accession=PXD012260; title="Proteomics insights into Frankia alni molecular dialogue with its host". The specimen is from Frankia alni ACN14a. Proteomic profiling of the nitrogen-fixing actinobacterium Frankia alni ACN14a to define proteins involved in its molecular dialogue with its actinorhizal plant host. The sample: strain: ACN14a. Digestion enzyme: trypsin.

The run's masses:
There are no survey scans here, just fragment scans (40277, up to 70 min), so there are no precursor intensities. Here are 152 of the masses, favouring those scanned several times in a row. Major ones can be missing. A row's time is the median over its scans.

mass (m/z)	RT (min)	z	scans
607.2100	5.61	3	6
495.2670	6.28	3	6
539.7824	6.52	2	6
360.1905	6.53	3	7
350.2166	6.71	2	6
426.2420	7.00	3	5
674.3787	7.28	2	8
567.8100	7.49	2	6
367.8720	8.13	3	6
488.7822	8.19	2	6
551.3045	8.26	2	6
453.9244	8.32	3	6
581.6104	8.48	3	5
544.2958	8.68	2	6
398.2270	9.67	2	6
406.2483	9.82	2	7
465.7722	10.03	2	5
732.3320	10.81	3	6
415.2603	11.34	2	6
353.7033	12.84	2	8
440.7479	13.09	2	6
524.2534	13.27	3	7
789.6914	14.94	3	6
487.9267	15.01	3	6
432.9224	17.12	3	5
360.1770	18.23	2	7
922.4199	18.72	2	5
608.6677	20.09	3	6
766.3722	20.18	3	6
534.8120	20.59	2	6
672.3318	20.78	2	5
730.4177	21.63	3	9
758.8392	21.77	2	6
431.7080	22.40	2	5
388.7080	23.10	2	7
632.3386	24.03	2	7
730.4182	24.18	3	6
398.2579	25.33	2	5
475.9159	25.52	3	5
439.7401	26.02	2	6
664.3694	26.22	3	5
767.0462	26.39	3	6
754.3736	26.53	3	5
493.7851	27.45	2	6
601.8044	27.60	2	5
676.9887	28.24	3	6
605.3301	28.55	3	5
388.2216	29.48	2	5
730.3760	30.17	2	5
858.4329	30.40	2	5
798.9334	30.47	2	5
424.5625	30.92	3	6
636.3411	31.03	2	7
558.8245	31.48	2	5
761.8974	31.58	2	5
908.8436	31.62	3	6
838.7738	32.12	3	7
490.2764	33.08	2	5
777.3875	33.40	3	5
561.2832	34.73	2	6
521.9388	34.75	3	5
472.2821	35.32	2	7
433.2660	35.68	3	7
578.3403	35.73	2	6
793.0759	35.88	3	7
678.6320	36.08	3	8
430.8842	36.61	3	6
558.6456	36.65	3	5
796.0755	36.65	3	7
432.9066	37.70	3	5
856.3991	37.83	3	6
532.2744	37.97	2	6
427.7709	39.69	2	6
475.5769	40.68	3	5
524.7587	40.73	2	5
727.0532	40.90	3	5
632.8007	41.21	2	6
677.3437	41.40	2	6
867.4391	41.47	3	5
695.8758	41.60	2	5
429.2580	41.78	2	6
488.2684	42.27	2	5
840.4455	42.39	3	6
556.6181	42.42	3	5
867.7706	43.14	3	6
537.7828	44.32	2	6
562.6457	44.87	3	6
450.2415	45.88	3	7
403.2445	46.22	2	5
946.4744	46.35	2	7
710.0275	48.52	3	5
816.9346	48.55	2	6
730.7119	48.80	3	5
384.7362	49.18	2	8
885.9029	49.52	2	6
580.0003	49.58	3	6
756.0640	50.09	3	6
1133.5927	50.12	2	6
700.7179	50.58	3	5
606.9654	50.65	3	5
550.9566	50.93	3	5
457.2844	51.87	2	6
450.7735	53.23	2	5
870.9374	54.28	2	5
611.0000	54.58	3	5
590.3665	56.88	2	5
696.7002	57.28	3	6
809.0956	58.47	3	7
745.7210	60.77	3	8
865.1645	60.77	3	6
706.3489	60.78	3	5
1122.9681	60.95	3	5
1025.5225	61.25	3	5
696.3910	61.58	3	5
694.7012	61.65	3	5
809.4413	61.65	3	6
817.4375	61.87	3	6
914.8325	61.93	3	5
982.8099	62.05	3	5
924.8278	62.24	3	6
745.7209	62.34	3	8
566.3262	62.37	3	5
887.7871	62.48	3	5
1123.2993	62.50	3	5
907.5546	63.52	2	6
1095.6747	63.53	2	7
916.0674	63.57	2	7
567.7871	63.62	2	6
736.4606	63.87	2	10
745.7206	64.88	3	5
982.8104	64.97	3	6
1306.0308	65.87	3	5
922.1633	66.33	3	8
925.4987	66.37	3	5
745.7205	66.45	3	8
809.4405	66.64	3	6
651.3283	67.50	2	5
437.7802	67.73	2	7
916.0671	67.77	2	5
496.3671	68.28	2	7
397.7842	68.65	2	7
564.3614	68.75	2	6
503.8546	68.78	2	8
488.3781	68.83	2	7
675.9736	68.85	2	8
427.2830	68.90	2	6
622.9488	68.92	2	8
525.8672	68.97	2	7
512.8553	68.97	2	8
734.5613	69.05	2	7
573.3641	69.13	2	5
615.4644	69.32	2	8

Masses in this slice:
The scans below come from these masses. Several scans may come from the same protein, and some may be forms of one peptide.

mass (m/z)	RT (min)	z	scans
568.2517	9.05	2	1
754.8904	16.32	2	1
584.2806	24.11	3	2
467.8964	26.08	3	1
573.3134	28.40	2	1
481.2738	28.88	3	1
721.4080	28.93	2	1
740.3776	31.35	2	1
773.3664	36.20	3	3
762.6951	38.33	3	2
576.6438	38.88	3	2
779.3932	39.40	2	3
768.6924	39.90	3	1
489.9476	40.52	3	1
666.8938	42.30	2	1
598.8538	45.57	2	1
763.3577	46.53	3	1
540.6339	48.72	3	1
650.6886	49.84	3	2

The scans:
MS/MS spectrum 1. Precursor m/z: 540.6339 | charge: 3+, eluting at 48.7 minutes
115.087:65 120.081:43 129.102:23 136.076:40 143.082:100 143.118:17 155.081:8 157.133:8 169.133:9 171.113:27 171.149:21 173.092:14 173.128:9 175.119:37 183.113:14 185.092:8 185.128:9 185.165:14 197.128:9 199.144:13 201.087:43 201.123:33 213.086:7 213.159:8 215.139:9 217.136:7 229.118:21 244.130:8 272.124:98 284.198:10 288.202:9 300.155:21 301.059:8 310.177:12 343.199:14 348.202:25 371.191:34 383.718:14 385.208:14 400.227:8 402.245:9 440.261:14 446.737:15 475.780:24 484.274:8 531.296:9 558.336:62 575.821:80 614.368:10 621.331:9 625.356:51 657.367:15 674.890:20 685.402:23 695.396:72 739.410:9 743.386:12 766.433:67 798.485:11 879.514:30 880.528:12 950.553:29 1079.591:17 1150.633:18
Labelled peaks:
y1 175.119
y2 288.202
y3 402.245
y5 558.336
y6 695.396
y6^2 348.202
y7 766.433
y7^2 383.718
y8 879.514
y8^2 440.261
y9 950.553
y9^2 475.780
y10 1079.591
y11 1150.633
y11^2 575.821
y12^2 625.356
y13^2 674.890
y14^2 739.410
b2 143.082
b3 272.124
b4 371.191
y10-H2O^2 531.296
a2 115.087
a3 244.130
a4 343.199
int. VA-CO 143.118
int. AL-CO 157.133
int. VA 171.113
int. VV-CO 171.149
int. AE-CO 173.092
int. AL 185.128
int. VV 199.144
int. AE 201.087
int. EV-CO 201.123
int. EV 229.118
int. AEV 300.155
int. AEAL 385.208
Shortlist:
1) AAEVVAEALAHGVNLR, 99%
From: Glycine dehydrogenase (decarboxylating) (gcvP, Q0RBX3)

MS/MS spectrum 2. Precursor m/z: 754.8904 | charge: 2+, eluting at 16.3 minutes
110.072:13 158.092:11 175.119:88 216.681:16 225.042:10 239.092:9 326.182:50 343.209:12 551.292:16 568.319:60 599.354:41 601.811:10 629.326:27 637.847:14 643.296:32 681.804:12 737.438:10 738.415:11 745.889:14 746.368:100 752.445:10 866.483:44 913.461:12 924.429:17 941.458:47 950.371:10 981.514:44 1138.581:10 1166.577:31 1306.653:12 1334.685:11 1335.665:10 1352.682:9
Labelled peaks:
y1 175.119
y3 343.209
y6 568.319
y8 752.445
y9 866.483
y10 981.514
y12^2 637.847
b5 643.296
b8 941.458
b11 1166.577
b13 1334.685
y1-NH3 158.092
y3-NH3 326.182
y6-NH3 551.292
y12-NH3^2 629.326
b8-NH3 924.429
a8 913.461
a11 1138.581
precursor-H2O^2 745.889
precursor-NH3^2 746.368
immonium H 110.072
Shortlist:
1) AYHRDNALPGAPAR, 99%
From: Glycine dehydrogenase (decarboxylating) (gcvP, Q0RBX3)

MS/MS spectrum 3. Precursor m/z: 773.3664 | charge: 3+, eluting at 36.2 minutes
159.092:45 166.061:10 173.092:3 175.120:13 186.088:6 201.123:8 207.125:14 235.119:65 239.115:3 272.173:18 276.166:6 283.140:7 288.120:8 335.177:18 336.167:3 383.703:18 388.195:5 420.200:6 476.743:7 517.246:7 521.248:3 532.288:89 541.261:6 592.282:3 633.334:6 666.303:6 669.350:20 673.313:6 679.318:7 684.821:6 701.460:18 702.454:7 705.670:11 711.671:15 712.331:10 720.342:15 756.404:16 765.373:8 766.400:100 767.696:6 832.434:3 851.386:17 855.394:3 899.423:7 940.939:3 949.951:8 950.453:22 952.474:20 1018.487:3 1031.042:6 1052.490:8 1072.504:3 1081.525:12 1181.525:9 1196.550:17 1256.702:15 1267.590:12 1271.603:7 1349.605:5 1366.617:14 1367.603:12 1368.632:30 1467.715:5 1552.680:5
Labelled peaks:
y1 175.120
y2 272.173
y4 532.288
y5 669.350
y5^2 335.177
y6 766.400
y6^2 383.703
y7 952.474
y7^2 476.743
y8 1081.525
y8^2 541.261
y9 1196.550
y10 1267.590
y11 1368.632
y11^2 684.821
y12 1467.715
y15^2 899.423
y16^2 949.951
y17^2 1018.487
y17^3 679.318
y18^3 711.671
b2 186.088
b3 283.140
b4 420.200
b5 521.248
b6 592.282
b7 720.342
b8 851.386
b9 950.453
b13 1366.617
b14 1552.680
y14-NH3^2 855.394
y16-H2O^2 940.939
b10-H2O^2 517.246
precursor-NH3^3 767.696
int. TA 173.092
int. VT 201.123
int. PH-CO 207.125
int. PH 235.119
int. HT 239.115
int. TAD 288.120
int. PHT 336.167
int. PHTAQM 666.303
immonium W 159.092
Shortlist:
1) NAPHTAQMVTADEWPHPYPR, 99%
From: Glycine dehydrogenase (decarboxylating) (gcvP, Q0RBX3)

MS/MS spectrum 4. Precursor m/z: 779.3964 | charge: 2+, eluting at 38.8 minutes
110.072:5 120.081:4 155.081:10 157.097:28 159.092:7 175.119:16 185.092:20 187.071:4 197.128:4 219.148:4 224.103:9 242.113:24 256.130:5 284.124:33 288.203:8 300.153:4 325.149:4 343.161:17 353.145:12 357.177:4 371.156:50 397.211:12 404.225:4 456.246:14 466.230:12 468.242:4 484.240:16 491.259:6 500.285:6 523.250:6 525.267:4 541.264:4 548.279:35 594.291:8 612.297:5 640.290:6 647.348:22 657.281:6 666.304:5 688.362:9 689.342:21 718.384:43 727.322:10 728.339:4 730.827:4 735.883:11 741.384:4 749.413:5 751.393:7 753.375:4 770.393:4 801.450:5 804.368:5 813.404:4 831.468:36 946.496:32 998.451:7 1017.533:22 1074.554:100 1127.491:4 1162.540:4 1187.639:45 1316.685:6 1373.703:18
Labelled peaks:
y1 175.119
y3 404.225
y4 491.259
y5 548.279
y6 647.348
y7 718.384
y8 831.468
y9 946.496
y10 1017.533
y11 1074.554
y12 1187.639
y13 1316.685
y14 1373.703
y15^2 735.883
b2 185.092
b3 242.113
b4 371.156
b5 484.240
b6 541.264
b7 612.297
b8 727.322
b3-H2O 224.103
b4-H2O 353.145
b5-H2O 466.230
b6-H2O 523.250
b7-H2O 594.291
a2 157.097
a4 343.161
a5 456.246
precursor-H2O^2 770.393
int. PG 155.081
int. GE 187.071
int. PGE 284.124
int. GEL 300.153
int. GELG 357.177
int. PGEL 397.211
int. PGELGA 525.267
Shortlist:
1) SPGELGADIAVGSTQR, 99%
From: Glycine dehydrogenase (decarboxylating) (gcvP, Q0RBX3)
Probable second peptide in the scan: VFWEGHDPTQGMR/2 at m/z 780.36, with y6 689.342, y7 804.368, y9 998.451, y10 1127.491

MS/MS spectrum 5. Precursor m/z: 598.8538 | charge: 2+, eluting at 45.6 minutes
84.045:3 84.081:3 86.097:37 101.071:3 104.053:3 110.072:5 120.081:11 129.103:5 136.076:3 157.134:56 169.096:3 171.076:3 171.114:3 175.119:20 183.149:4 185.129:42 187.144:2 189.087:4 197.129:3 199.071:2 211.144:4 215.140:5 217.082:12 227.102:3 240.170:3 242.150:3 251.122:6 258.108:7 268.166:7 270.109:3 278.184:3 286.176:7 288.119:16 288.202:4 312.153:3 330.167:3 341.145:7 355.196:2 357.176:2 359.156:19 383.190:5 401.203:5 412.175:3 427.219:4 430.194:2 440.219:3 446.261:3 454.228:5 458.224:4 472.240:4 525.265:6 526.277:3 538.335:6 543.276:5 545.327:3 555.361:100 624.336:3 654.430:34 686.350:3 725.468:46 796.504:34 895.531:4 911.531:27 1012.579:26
Labelled peaks:
y1 175.119
y2 288.202
y5 555.361
y6 654.430
y7 725.468
y8 796.504
y9 911.531
y10 1012.579
b2 185.129
b3 286.176
b4 401.203
b5 472.240
b6 543.276
y5-NH3 538.335
b3-H2O 268.166
b4-H2O 383.190
b5-H2O 454.228
b6-H2O 525.265
b7-H2O 624.336
a2 157.134
int. PA 169.096
int. AV 171.114
int. LT-CO 187.144
int. TD-CO 189.087
int. VP 197.129
int. TD-H2O 199.071
int. LT 215.140
int. TD 217.082
int. AAV 242.150
int. DAA 258.108
int. TDA-H2O 270.109
int. TDA 288.119
int. LTD-H2O 312.153
int. LTD 330.167
int. DAAV 357.176
int. TDAA 359.156
immonium L/I 86.097
Shortlist:
1) ALTDAAVPAVIR, 99%
From: Glycine dehydrogenase (decarboxylating) (gcvP, Q0RBX3)

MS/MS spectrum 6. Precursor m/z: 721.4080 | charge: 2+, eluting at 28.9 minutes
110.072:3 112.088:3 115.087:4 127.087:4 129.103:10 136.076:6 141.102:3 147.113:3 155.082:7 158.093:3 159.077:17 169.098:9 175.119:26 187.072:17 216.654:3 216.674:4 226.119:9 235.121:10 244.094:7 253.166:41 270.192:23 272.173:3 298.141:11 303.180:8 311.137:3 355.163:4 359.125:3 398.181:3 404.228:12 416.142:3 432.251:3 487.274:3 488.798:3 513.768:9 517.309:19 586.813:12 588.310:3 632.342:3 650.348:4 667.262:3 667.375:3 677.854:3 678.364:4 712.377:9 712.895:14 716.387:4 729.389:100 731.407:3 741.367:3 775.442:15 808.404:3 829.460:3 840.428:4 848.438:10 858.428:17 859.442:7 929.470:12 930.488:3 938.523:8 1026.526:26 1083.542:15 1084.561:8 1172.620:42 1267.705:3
Labelled peaks:
y1 175.119
y3 303.180
y7 775.442
y8 938.523
y10 1172.620
y10^2 586.813
b2 270.192
b5 667.375
b7^2 432.251
b8^2 488.798
b11 1267.705
y1-NH3 158.093
b2-NH3 253.166
b4-NH3 487.274
b5-NH3 650.348
precursor-NH3^2 712.895
immonium H 110.072
immonium R-NH3 112.088
immonium Y 136.076
Shortlist:
1) LRPHYPVLYAGR, 99%
From: Glycine dehydrogenase (decarboxylating) (gcvP, Q0RBX3)
Probable second peptide in the scan: DAGDGPAEPDITQR/2 at m/z 721.33, with b2 187.072, b3 244.094, b4 359.125, y3 404.228, b5 416.142, y4 517.309, y5 632.342, y8 929.470, y9 1026.526

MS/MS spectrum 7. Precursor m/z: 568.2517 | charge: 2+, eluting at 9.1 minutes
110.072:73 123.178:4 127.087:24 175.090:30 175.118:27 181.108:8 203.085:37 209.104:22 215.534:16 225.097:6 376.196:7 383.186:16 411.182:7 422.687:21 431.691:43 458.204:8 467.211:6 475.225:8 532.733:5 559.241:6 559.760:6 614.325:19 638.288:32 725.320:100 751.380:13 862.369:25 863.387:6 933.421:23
Labelled peaks:
y1 175.118
y4 475.225
y5 638.288
y6 725.320
y7 862.369
y7^2 431.691
y8 933.421
y8^2 467.211
y9^2 532.733
b2 203.085
b4 411.182
y4-NH3 458.204
y7-H2O^2 422.687
a2 175.090
a4 383.186
precursor-H2O^2 559.241
int. AH-CO 181.108
int. AH 209.104
int. HS 225.097
immonium H 110.072
Shortlist:
1) AMAHSYGNER, 99%
From: TetR-family transcriptional regulator (FRAAL3428, Q0RK86)

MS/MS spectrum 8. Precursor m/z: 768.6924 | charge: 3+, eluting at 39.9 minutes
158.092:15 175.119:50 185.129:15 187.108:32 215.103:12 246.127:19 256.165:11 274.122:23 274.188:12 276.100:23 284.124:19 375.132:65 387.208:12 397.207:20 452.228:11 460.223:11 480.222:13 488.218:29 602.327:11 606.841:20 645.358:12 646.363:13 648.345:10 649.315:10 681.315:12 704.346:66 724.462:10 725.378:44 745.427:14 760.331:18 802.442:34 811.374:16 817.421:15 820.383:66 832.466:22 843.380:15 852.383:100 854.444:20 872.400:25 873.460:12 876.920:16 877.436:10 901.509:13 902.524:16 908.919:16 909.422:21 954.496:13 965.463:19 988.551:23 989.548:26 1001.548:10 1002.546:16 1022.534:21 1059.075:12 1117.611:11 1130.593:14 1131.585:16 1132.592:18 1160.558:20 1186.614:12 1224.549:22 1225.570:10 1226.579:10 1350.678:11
Labelled peaks:
y1 175.119
y13 1224.549
y14^2 681.315
y16^2 760.331
y18^2 852.383
y19^2 908.919
y20^2 965.463
b2 215.103
b3 375.132
b4 488.218
y1-NH3 158.092
y18-CH4SO^2 820.383
y18-H2O^2 843.380
y19-CH4SO^2 876.920
a2 187.108
a4 460.223
int. M[Oxidation]AG 276.100
int. C[Carbamidomethyl]LI 387.208
int. PSSAH 480.222
y19^2+i 909.422
Shortlist:
1) DVC[Carbamidomethyl]LIPSSAHGTNAASAAM[Oxidation]AGMR, 70%
2) DVC[Carbamidomethyl]LIPSSAHGTNAASAAMAGM[Oxidation]R, 15%
The fragments leave the site open.
From: Glycine dehydrogenase (decarboxylating) (gcvP, Q0RBX3)
Probable second peptide in the scan: NASVRPQTPAYQSVSLQIADR/3 at m/z 767.74, with y5 602.327, y7 802.442, b8 854.444, y8 901.509, b10 1022.534

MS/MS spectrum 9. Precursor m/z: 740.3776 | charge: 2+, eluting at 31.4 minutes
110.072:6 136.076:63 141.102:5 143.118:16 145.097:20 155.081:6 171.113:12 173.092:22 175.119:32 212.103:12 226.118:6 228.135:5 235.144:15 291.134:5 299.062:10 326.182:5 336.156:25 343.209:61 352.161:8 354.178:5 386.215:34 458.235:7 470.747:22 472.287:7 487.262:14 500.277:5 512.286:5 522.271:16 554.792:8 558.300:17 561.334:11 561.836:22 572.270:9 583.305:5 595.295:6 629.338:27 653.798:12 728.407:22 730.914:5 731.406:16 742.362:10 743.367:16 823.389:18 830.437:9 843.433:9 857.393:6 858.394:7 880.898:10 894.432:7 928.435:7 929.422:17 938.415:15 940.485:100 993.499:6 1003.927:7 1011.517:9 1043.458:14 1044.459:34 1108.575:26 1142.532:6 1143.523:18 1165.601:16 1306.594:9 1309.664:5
Labelled peaks:
y4 386.215
y5 487.262
y6 558.300
y7 629.338
y8 728.407
y9 843.433
y10 940.485
y10^2 470.747
y11 1011.517
y12 1108.575
y12^2 554.792
y13 1165.601
y13^2 583.305
b2 171.113
b3 228.135
b12 993.499
b5-H2O 354.178
b7-H2O 522.271
a2 143.118
int. GPA 226.118
Shortlist:
1) GLGSGPAPDVAATPGRG, 90%
From: TetR-family transcriptional regulator (FRAAL3428, Q0RK86)
Probable second peptide in the scan: TAYVDADFHDPAR/2 at m/z 739.34, with b2 173.092, y1 175.119, b3 336.156, y3 343.209, y4 458.235, y5 595.295, y6 742.362, y7 857.393, y8 928.435, y9 1043.458

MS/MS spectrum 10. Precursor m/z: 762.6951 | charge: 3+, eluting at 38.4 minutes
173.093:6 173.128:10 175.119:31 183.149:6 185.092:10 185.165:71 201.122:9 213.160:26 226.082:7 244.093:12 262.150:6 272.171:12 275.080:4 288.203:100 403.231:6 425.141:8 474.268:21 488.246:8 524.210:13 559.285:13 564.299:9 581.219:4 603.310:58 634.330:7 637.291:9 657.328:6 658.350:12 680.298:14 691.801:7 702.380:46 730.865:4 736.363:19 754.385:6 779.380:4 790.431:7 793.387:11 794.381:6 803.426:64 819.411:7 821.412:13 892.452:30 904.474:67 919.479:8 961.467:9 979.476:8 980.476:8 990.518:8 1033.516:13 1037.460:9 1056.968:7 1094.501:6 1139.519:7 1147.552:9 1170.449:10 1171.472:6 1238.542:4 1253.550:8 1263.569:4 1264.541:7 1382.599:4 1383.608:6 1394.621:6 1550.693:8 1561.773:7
Labelled peaks:
y1 175.119
y2 288.203
y3 403.231
y4 474.268
y5 603.310
y6 702.380
y7 803.426
y8 904.474
y9 1033.516
y10 1147.552
y12 1394.621
y19^2 1037.460
b2 213.160
b6 637.291
b7 736.363
b8 793.387
b9 892.452
b10 979.476
b11 1139.519
b12 1253.550
b13 1382.599
b13^2 691.801
b10-H2O 961.467
a2 185.165
int. TV-CO 173.128
int. TV 201.122
int. NE-H2O 226.082
int. NE 244.093
int. C[Carbamidomethyl]N 275.080
int. DGDH 425.141
b10+i 980.476
b13+i 1383.608
Shortlist:
1) LVDGDHVGVSC[Carbamidomethyl]NETTVEADLR, 99%
From: Glycine dehydrogenase (decarboxylating) (gcvP, Q0RBX3)

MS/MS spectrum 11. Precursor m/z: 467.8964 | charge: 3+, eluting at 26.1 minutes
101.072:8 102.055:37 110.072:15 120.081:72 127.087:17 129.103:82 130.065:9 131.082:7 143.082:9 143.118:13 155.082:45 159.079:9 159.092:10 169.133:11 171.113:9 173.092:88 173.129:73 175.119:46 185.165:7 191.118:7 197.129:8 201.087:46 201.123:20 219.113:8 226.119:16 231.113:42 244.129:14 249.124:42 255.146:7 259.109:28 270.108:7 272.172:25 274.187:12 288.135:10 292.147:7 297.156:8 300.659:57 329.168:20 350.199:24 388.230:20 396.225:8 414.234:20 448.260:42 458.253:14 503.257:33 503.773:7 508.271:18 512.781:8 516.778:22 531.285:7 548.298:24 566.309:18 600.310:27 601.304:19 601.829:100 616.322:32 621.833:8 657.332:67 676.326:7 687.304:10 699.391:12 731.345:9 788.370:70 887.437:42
Labelled peaks:
y1 175.119
y2 272.172
y3 458.253
y5 616.322
y6 731.345
y7 788.370
y8 887.437
y9^2 508.271
y11^2 601.304
b2 201.087
y2-NH3 255.146
b5-H2O^2 249.124
a2 173.092
a3 244.129
int. ADKV 414.234
immonium E 102.055
immonium W 159.092
Shortlist:
1) AEADKVGDGTWPR, 99%
From: Glycine dehydrogenase (decarboxylating) (gcvP, Q0RBX3)

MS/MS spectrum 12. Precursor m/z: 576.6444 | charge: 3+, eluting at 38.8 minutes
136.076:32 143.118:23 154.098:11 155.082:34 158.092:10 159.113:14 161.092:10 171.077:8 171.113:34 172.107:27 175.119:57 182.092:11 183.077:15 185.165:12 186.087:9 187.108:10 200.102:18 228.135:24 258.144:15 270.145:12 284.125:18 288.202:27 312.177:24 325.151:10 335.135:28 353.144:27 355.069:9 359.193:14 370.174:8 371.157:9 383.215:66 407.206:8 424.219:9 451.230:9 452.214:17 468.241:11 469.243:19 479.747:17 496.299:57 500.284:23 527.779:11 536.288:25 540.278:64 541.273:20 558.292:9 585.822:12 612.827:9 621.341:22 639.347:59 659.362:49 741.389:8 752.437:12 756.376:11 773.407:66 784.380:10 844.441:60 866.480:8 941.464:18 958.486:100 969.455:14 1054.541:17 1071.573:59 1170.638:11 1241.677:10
Labelled peaks:
y1 175.119
y2 312.177
y3 383.215
y4 496.299
y5 659.362
y6 773.407
y7 844.441
y8 958.486
y8^2 479.747
y9 1071.573
y9^2 536.288
y10 1170.638
y10^2 585.822
y11 1241.677
y11^2 621.341
b2 200.102
b6 558.292
y1-NH3 158.092
y6-NH3 756.376
y8-NH3 941.464
y9-NH3 1054.541
y9-NH3^2 527.779
y11-NH3^2 612.827
b2-H2O 182.092
b2-NH3 183.077
b3-NH3 284.125
b4-H2O 370.174
b4-NH3 371.157
b5-H2O 469.243
b6-H2O 540.278
b7-H2O 639.347
b8-H2O 752.437
b9-H2O 866.480
a2 172.107
int. VA-CO 143.118
int. SV-CO 159.113
int. VA 171.113
int. NA 186.087
int. SV 187.108
int. LN 228.135
int. SVA 258.144
int. ATSV 359.193
immonium Y 136.076
Shortlist:
1) QATSVAVLNANYIAHR, 99%
From: Glycine dehydrogenase (decarboxylating) (gcvP, Q0RBX3)

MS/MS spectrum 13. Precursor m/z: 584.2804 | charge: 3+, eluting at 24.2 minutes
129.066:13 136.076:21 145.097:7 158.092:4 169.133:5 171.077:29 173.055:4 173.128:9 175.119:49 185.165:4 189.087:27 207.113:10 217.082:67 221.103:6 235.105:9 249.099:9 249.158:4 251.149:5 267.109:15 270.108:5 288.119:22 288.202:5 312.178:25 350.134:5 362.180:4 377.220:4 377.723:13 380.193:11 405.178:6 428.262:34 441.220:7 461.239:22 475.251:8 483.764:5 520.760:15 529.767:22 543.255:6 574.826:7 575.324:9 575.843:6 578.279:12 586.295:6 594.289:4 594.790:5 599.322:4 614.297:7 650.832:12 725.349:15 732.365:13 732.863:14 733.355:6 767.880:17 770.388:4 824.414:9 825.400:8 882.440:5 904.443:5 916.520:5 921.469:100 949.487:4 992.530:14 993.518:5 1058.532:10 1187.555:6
Labelled peaks:
y1 175.119
y2 312.178
y3 441.220
y4 578.279
y5 725.349
y6 824.414
y7 921.469
y7^2 461.239
y8 1058.532
y8^2 529.767
y9^2 594.289
y10^2 650.832
y11^2 732.365
y12^2 767.880
y13^2 825.400
b2 217.082
b3 288.119
y1-NH3 158.092
y7-NH3 904.443
y8-H2O^2 520.760
b3-H2O 270.108
a2 189.087
int. AY-CO 207.113
int. AY 235.105
int. EH-H2O 249.099
int. EH 267.109
int. DAY 350.134
int. LEH-H2O 362.180
int. LEH 380.193
int. YLEH 543.255
immonium Y 136.076
y9^2+i 594.790
y11^2+i 732.863
Shortlist:
1) TDAYLEHPVFHEHR, 99%
From: Glycine dehydrogenase (decarboxylating) (gcvP, Q0RBX3)

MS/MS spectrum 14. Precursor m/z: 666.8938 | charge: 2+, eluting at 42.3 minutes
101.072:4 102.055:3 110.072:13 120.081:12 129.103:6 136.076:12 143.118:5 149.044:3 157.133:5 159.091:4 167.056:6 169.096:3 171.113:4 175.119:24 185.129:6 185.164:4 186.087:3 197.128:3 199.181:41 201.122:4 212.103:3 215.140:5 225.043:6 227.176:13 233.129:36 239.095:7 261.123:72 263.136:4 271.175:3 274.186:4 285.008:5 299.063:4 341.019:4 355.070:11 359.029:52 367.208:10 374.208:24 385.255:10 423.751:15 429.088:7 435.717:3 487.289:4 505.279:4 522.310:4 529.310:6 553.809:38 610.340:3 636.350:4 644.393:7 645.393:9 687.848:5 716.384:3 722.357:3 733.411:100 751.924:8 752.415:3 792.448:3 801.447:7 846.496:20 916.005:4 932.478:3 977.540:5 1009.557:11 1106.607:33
Labelled peaks:
y1 175.119
y3 385.255
y4 522.310
y5 636.350
y6 733.411
y6^2 367.208
y7 846.496
y7^2 423.751
y8 1009.557
y8^2 505.279
y9 1106.607
y9^2 553.809
b2 227.176
b4 487.289
y2-NH3 271.175
y6-NH3 716.384
a2 199.181
int. PN 212.103
int. PY-CO 233.129
int. PY 261.123
int. LPY 374.208
int. PYLPNH 722.357
immonium H 110.072
immonium Y 136.076
Shortlist:
1) LLPYLPNHPLR, 99%
From: Glycine dehydrogenase (decarboxylating) (gcvP, Q0RBX3)

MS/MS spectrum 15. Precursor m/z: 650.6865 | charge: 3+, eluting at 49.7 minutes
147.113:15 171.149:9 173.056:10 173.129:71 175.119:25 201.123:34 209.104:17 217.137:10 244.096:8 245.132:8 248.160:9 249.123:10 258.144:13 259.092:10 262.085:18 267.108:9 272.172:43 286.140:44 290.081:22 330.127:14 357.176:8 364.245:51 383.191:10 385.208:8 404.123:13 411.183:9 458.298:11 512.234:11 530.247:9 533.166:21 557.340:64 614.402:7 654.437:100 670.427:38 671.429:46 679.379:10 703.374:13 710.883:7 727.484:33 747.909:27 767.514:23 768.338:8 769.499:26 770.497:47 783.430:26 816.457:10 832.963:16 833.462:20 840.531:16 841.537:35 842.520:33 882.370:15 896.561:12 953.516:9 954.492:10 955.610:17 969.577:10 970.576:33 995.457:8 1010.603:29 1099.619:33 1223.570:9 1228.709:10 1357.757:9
Labelled peaks:
y1 147.113
y2 248.160
y4 458.298
y5 614.402
y6 727.484
y6^2 364.245
y7 842.520
y10 1228.709
y11 1357.757
y11^2 679.379
y12^2 747.909
y13^2 783.430
y14^2 832.963
b2 173.056
b3 286.140
b4 385.208
b8 882.370
b9 995.457
b11 1223.570
a3 258.144
y14^2+i 833.462
Shortlist:
1) DGLVAHEC[Carbamidomethyl]ILDLRPLTK, 99%
From: Glycine dehydrogenase (decarboxylating) (gcvP, Q0RBX3)
Probable second peptide in the scan: SIEEAVLPATLR/2 at m/z 649.87, with y1 175.119, b2 201.123, b5 530.247, y5 557.340, y6 670.427, y7 769.499, y8 840.531, y9 969.577

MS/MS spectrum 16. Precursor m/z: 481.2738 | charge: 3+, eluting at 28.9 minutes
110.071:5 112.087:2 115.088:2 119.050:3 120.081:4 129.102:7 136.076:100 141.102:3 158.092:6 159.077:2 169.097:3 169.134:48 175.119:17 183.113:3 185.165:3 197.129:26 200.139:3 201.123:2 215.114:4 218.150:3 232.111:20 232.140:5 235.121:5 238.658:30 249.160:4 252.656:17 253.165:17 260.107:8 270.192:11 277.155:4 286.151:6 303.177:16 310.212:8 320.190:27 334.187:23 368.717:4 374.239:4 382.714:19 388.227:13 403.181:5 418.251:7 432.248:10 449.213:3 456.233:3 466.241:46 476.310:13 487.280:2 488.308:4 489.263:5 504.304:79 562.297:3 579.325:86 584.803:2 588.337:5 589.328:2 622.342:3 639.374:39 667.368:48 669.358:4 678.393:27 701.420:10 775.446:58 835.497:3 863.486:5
The same neutral mass as scan 6, at another charge and at about the same time. Shared peaks include that scan's b2, b5, b7^2, y1, y3 and y7.
Labelled peaks:
y1 175.119
y2 232.140
y3 303.177
y4 466.241
y5 579.325
y6 678.393
y7 775.446
y7^2 388.227
b2 270.192
b4 504.304
b4^2 252.656
b5 667.368
b5^2 334.187
b6^2 382.714
b7 863.486
b7^2 432.248
y1-NH3 158.092
y2-NH3 215.114
y3-NH3 286.151
y4-NH3 449.213
y5-NH3 562.297
b2-NH3 253.165
b4-NH3 487.280
a4 476.310
a5 639.374
a7 835.497
int. PV-CO 169.134
int. PV 197.129
int. PH 235.121
int. LY-CO 249.160
int. LY 277.155
int. PVL 310.212
immonium H 110.071
immonium R-NH3 112.087
immonium Y 136.076
Shortlist:
1) LRPHYPVLYAGR, 99%
From: Glycine dehydrogenase (decarboxylating) (gcvP, Q0RBX3)

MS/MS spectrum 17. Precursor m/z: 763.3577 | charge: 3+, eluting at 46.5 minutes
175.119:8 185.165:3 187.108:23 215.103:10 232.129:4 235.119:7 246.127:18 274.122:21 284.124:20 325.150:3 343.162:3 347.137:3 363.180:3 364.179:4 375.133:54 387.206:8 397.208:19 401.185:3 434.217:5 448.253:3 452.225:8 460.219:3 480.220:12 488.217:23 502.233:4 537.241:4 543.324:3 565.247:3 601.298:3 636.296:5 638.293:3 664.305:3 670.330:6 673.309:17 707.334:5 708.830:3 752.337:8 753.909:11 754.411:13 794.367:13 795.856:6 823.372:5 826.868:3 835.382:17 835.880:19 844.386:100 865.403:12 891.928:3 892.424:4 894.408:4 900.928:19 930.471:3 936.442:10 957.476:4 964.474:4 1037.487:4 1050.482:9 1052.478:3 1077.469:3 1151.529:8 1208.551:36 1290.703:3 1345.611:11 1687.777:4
Labelled peaks:
y1 175.119
y3 363.180
y4 434.217
y6 636.296
y7 707.334
y8 794.367
y9 865.403
y10 936.442
y11 1050.482
y12 1151.529
y13 1208.551
y14 1345.611
y14^2 673.309
y15^2 708.830
y16^2 752.337
y17^2 795.856
y18 1687.777
y18^2 844.386
y19^2 900.928
y20^2 957.476
y21^2 1037.487
b2 215.103
b3 375.133
b4 488.217
b5 601.298
y14-H2O^2 664.305
y18-H2O^2 835.382
y18-NH3^2 835.880
y19-H2O^2 891.928
a2 187.108
a3 347.137
a4 460.219
int. C[Carbamidomethyl]L-CO 246.127
int. C[Carbamidomethyl]L 274.122
int. PSSA 343.162
int. C[Carbamidomethyl]LI 387.206
int. PSSAH 480.220
int. PSSAHG 537.241
y19-H2O^2+i 892.424
Shortlist:
1) DVC[Carbamidomethyl]LIPSSAHGTNAASAAMAGMR, 99%
From: Glycine dehydrogenase (decarboxylating) (gcvP, Q0RBX3)

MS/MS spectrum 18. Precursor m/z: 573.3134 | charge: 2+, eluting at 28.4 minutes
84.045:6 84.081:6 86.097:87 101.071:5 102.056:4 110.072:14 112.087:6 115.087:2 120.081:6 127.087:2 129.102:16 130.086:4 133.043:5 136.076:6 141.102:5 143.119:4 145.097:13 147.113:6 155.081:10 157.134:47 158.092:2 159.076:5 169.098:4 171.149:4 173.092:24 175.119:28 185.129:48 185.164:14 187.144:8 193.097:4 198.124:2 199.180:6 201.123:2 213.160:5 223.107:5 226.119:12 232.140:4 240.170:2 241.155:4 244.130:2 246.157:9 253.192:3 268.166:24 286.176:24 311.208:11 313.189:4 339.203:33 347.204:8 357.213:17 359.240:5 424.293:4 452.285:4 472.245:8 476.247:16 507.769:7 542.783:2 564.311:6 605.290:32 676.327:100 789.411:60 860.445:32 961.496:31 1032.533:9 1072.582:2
Labelled peaks:
y1 175.119
y2 246.157
y3 347.204
y4 476.247
y5 605.290
y6 676.327
y7 789.411
y8 860.445
y9 961.496
y10 1032.533
b2 185.129
b3 286.176
b4 357.213
y1-NH3 158.092
y9-H2O^2 472.245
y10-H2O^2 507.769
b3-H2O 268.166
b4-H2O 339.203
b5-H2O 452.285
a2 157.134
precursor-H2O^2 564.311
int. AT-CO 145.097
int. AT-H2O 155.081
int. AT 173.092
int. ATA-H2O 226.119
int. ATA 244.130
immonium E-H2O 84.045
immonium L/I 86.097
immonium E 102.056
immonium R-NH3 112.087
Shortlist:
1) LATAIAEETAR, 99%
From: TetR-family transcriptional regulator (FRAAL3428, Q0RK86)

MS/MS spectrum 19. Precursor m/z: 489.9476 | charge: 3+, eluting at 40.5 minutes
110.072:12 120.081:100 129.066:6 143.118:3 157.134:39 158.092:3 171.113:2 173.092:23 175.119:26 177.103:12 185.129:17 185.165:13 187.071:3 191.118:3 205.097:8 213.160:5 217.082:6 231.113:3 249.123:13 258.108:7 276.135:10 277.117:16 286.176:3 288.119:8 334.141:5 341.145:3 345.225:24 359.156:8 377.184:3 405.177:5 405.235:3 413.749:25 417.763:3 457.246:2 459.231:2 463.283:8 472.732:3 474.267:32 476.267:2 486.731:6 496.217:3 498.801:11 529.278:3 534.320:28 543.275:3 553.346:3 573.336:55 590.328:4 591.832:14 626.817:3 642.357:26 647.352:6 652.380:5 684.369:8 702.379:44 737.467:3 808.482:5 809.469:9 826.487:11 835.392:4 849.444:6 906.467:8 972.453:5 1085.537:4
Compared with scan 5, the neutral mass is about 271.13 Da heavier. Recurring here: that scan's b2, b3, b6 and y1. Moved by the same mass: that scan's y5 to 826.487 (y7 here).
Labelled peaks:
y1 175.119
y7 826.487
y7^2 413.749
y8^2 463.283
y9^2 498.801
y10^2 534.320
y11^2 591.832
b2 185.129
b3 286.176
b6 543.275
y1-NH3 158.092
y7-H2O 808.482
y7-NH3 809.469
y7-NH3^2 405.235
a2 157.134
int. DAA 258.108
int. TDA 288.119
int. TDAA 359.156
int. PAVIRD 652.380
Shortlist:
1) ALTDAAVPAVIRDR, 99%
From: Glycine dehydrogenase (decarboxylating) (gcvP, Q0RBX3)

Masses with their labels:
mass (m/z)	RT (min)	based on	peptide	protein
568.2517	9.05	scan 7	AMAHSYGNER	TetR-family transcriptional regulator (Q0RK86)
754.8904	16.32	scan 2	AYHRDNALPGAPAR	gcvP
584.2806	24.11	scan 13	TDAYLEHPVFHEHR	gcvP
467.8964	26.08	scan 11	AEADKVGDGTWPR	gcvP
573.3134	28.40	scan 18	LATAIAEETAR	TetR-family transcriptional regulator (Q0RK86)
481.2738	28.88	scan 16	LRPHYPVLYAGR	gcvP
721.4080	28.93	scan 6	LRPHYPVLYAGR	gcvP
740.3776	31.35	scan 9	GLGSGPAPDVAATPGRG	TetR-family transcriptional regulator (Q0RK86)
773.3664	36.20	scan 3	NAPHTAQMVTADEWPHPYPR	gcvP
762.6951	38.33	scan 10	LVDGDHVGVSC[Carbamidomethyl]NETTVEADLR	gcvP
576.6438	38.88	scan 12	QATSVAVLNANYIAHR	gcvP
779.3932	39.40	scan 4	SPGELGADIAVGSTQR	gcvP
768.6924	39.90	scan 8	DVC[Carbamidomethyl]LIPSSAHGTNAASAAM[Oxidation]AGMR (site uncertain)	gcvP
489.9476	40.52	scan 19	ALTDAAVPAVIRDR	gcvP
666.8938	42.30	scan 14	LLPYLPNHPLR	gcvP
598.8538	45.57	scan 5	ALTDAAVPAVIR	gcvP
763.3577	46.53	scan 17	DVC[Carbamidomethyl]LIPSSAHGTNAASAAMAGMR	gcvP
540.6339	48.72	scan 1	AAEVVAEALAHGVNLR	gcvP
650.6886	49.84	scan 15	DGLVAHEC[Carbamidomethyl]ILDLRPLTK	gcvP

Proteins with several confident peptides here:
- Scans 1, 2, 3, 4, 5, 6, 8, 10, 11, 12, 13, 14, 15, 16, 17 and 19: 14 peptides of Glycine dehydrogenase (decarboxylating) (gcvP, Q0RBX3). These scans cover residues 93-106, 323-338, 465-501, 542-555, 657-693, 805-815, 855-899, 955-967 and 974-993 of its 1048 residues.
- Scans 7, 9 and 18: 3 peptides of TetR-family transcriptional regulator (FRAAL3428, Q0RK86). These scans cover residues 111-121, 153-162 and 231-247 of its 247 residues.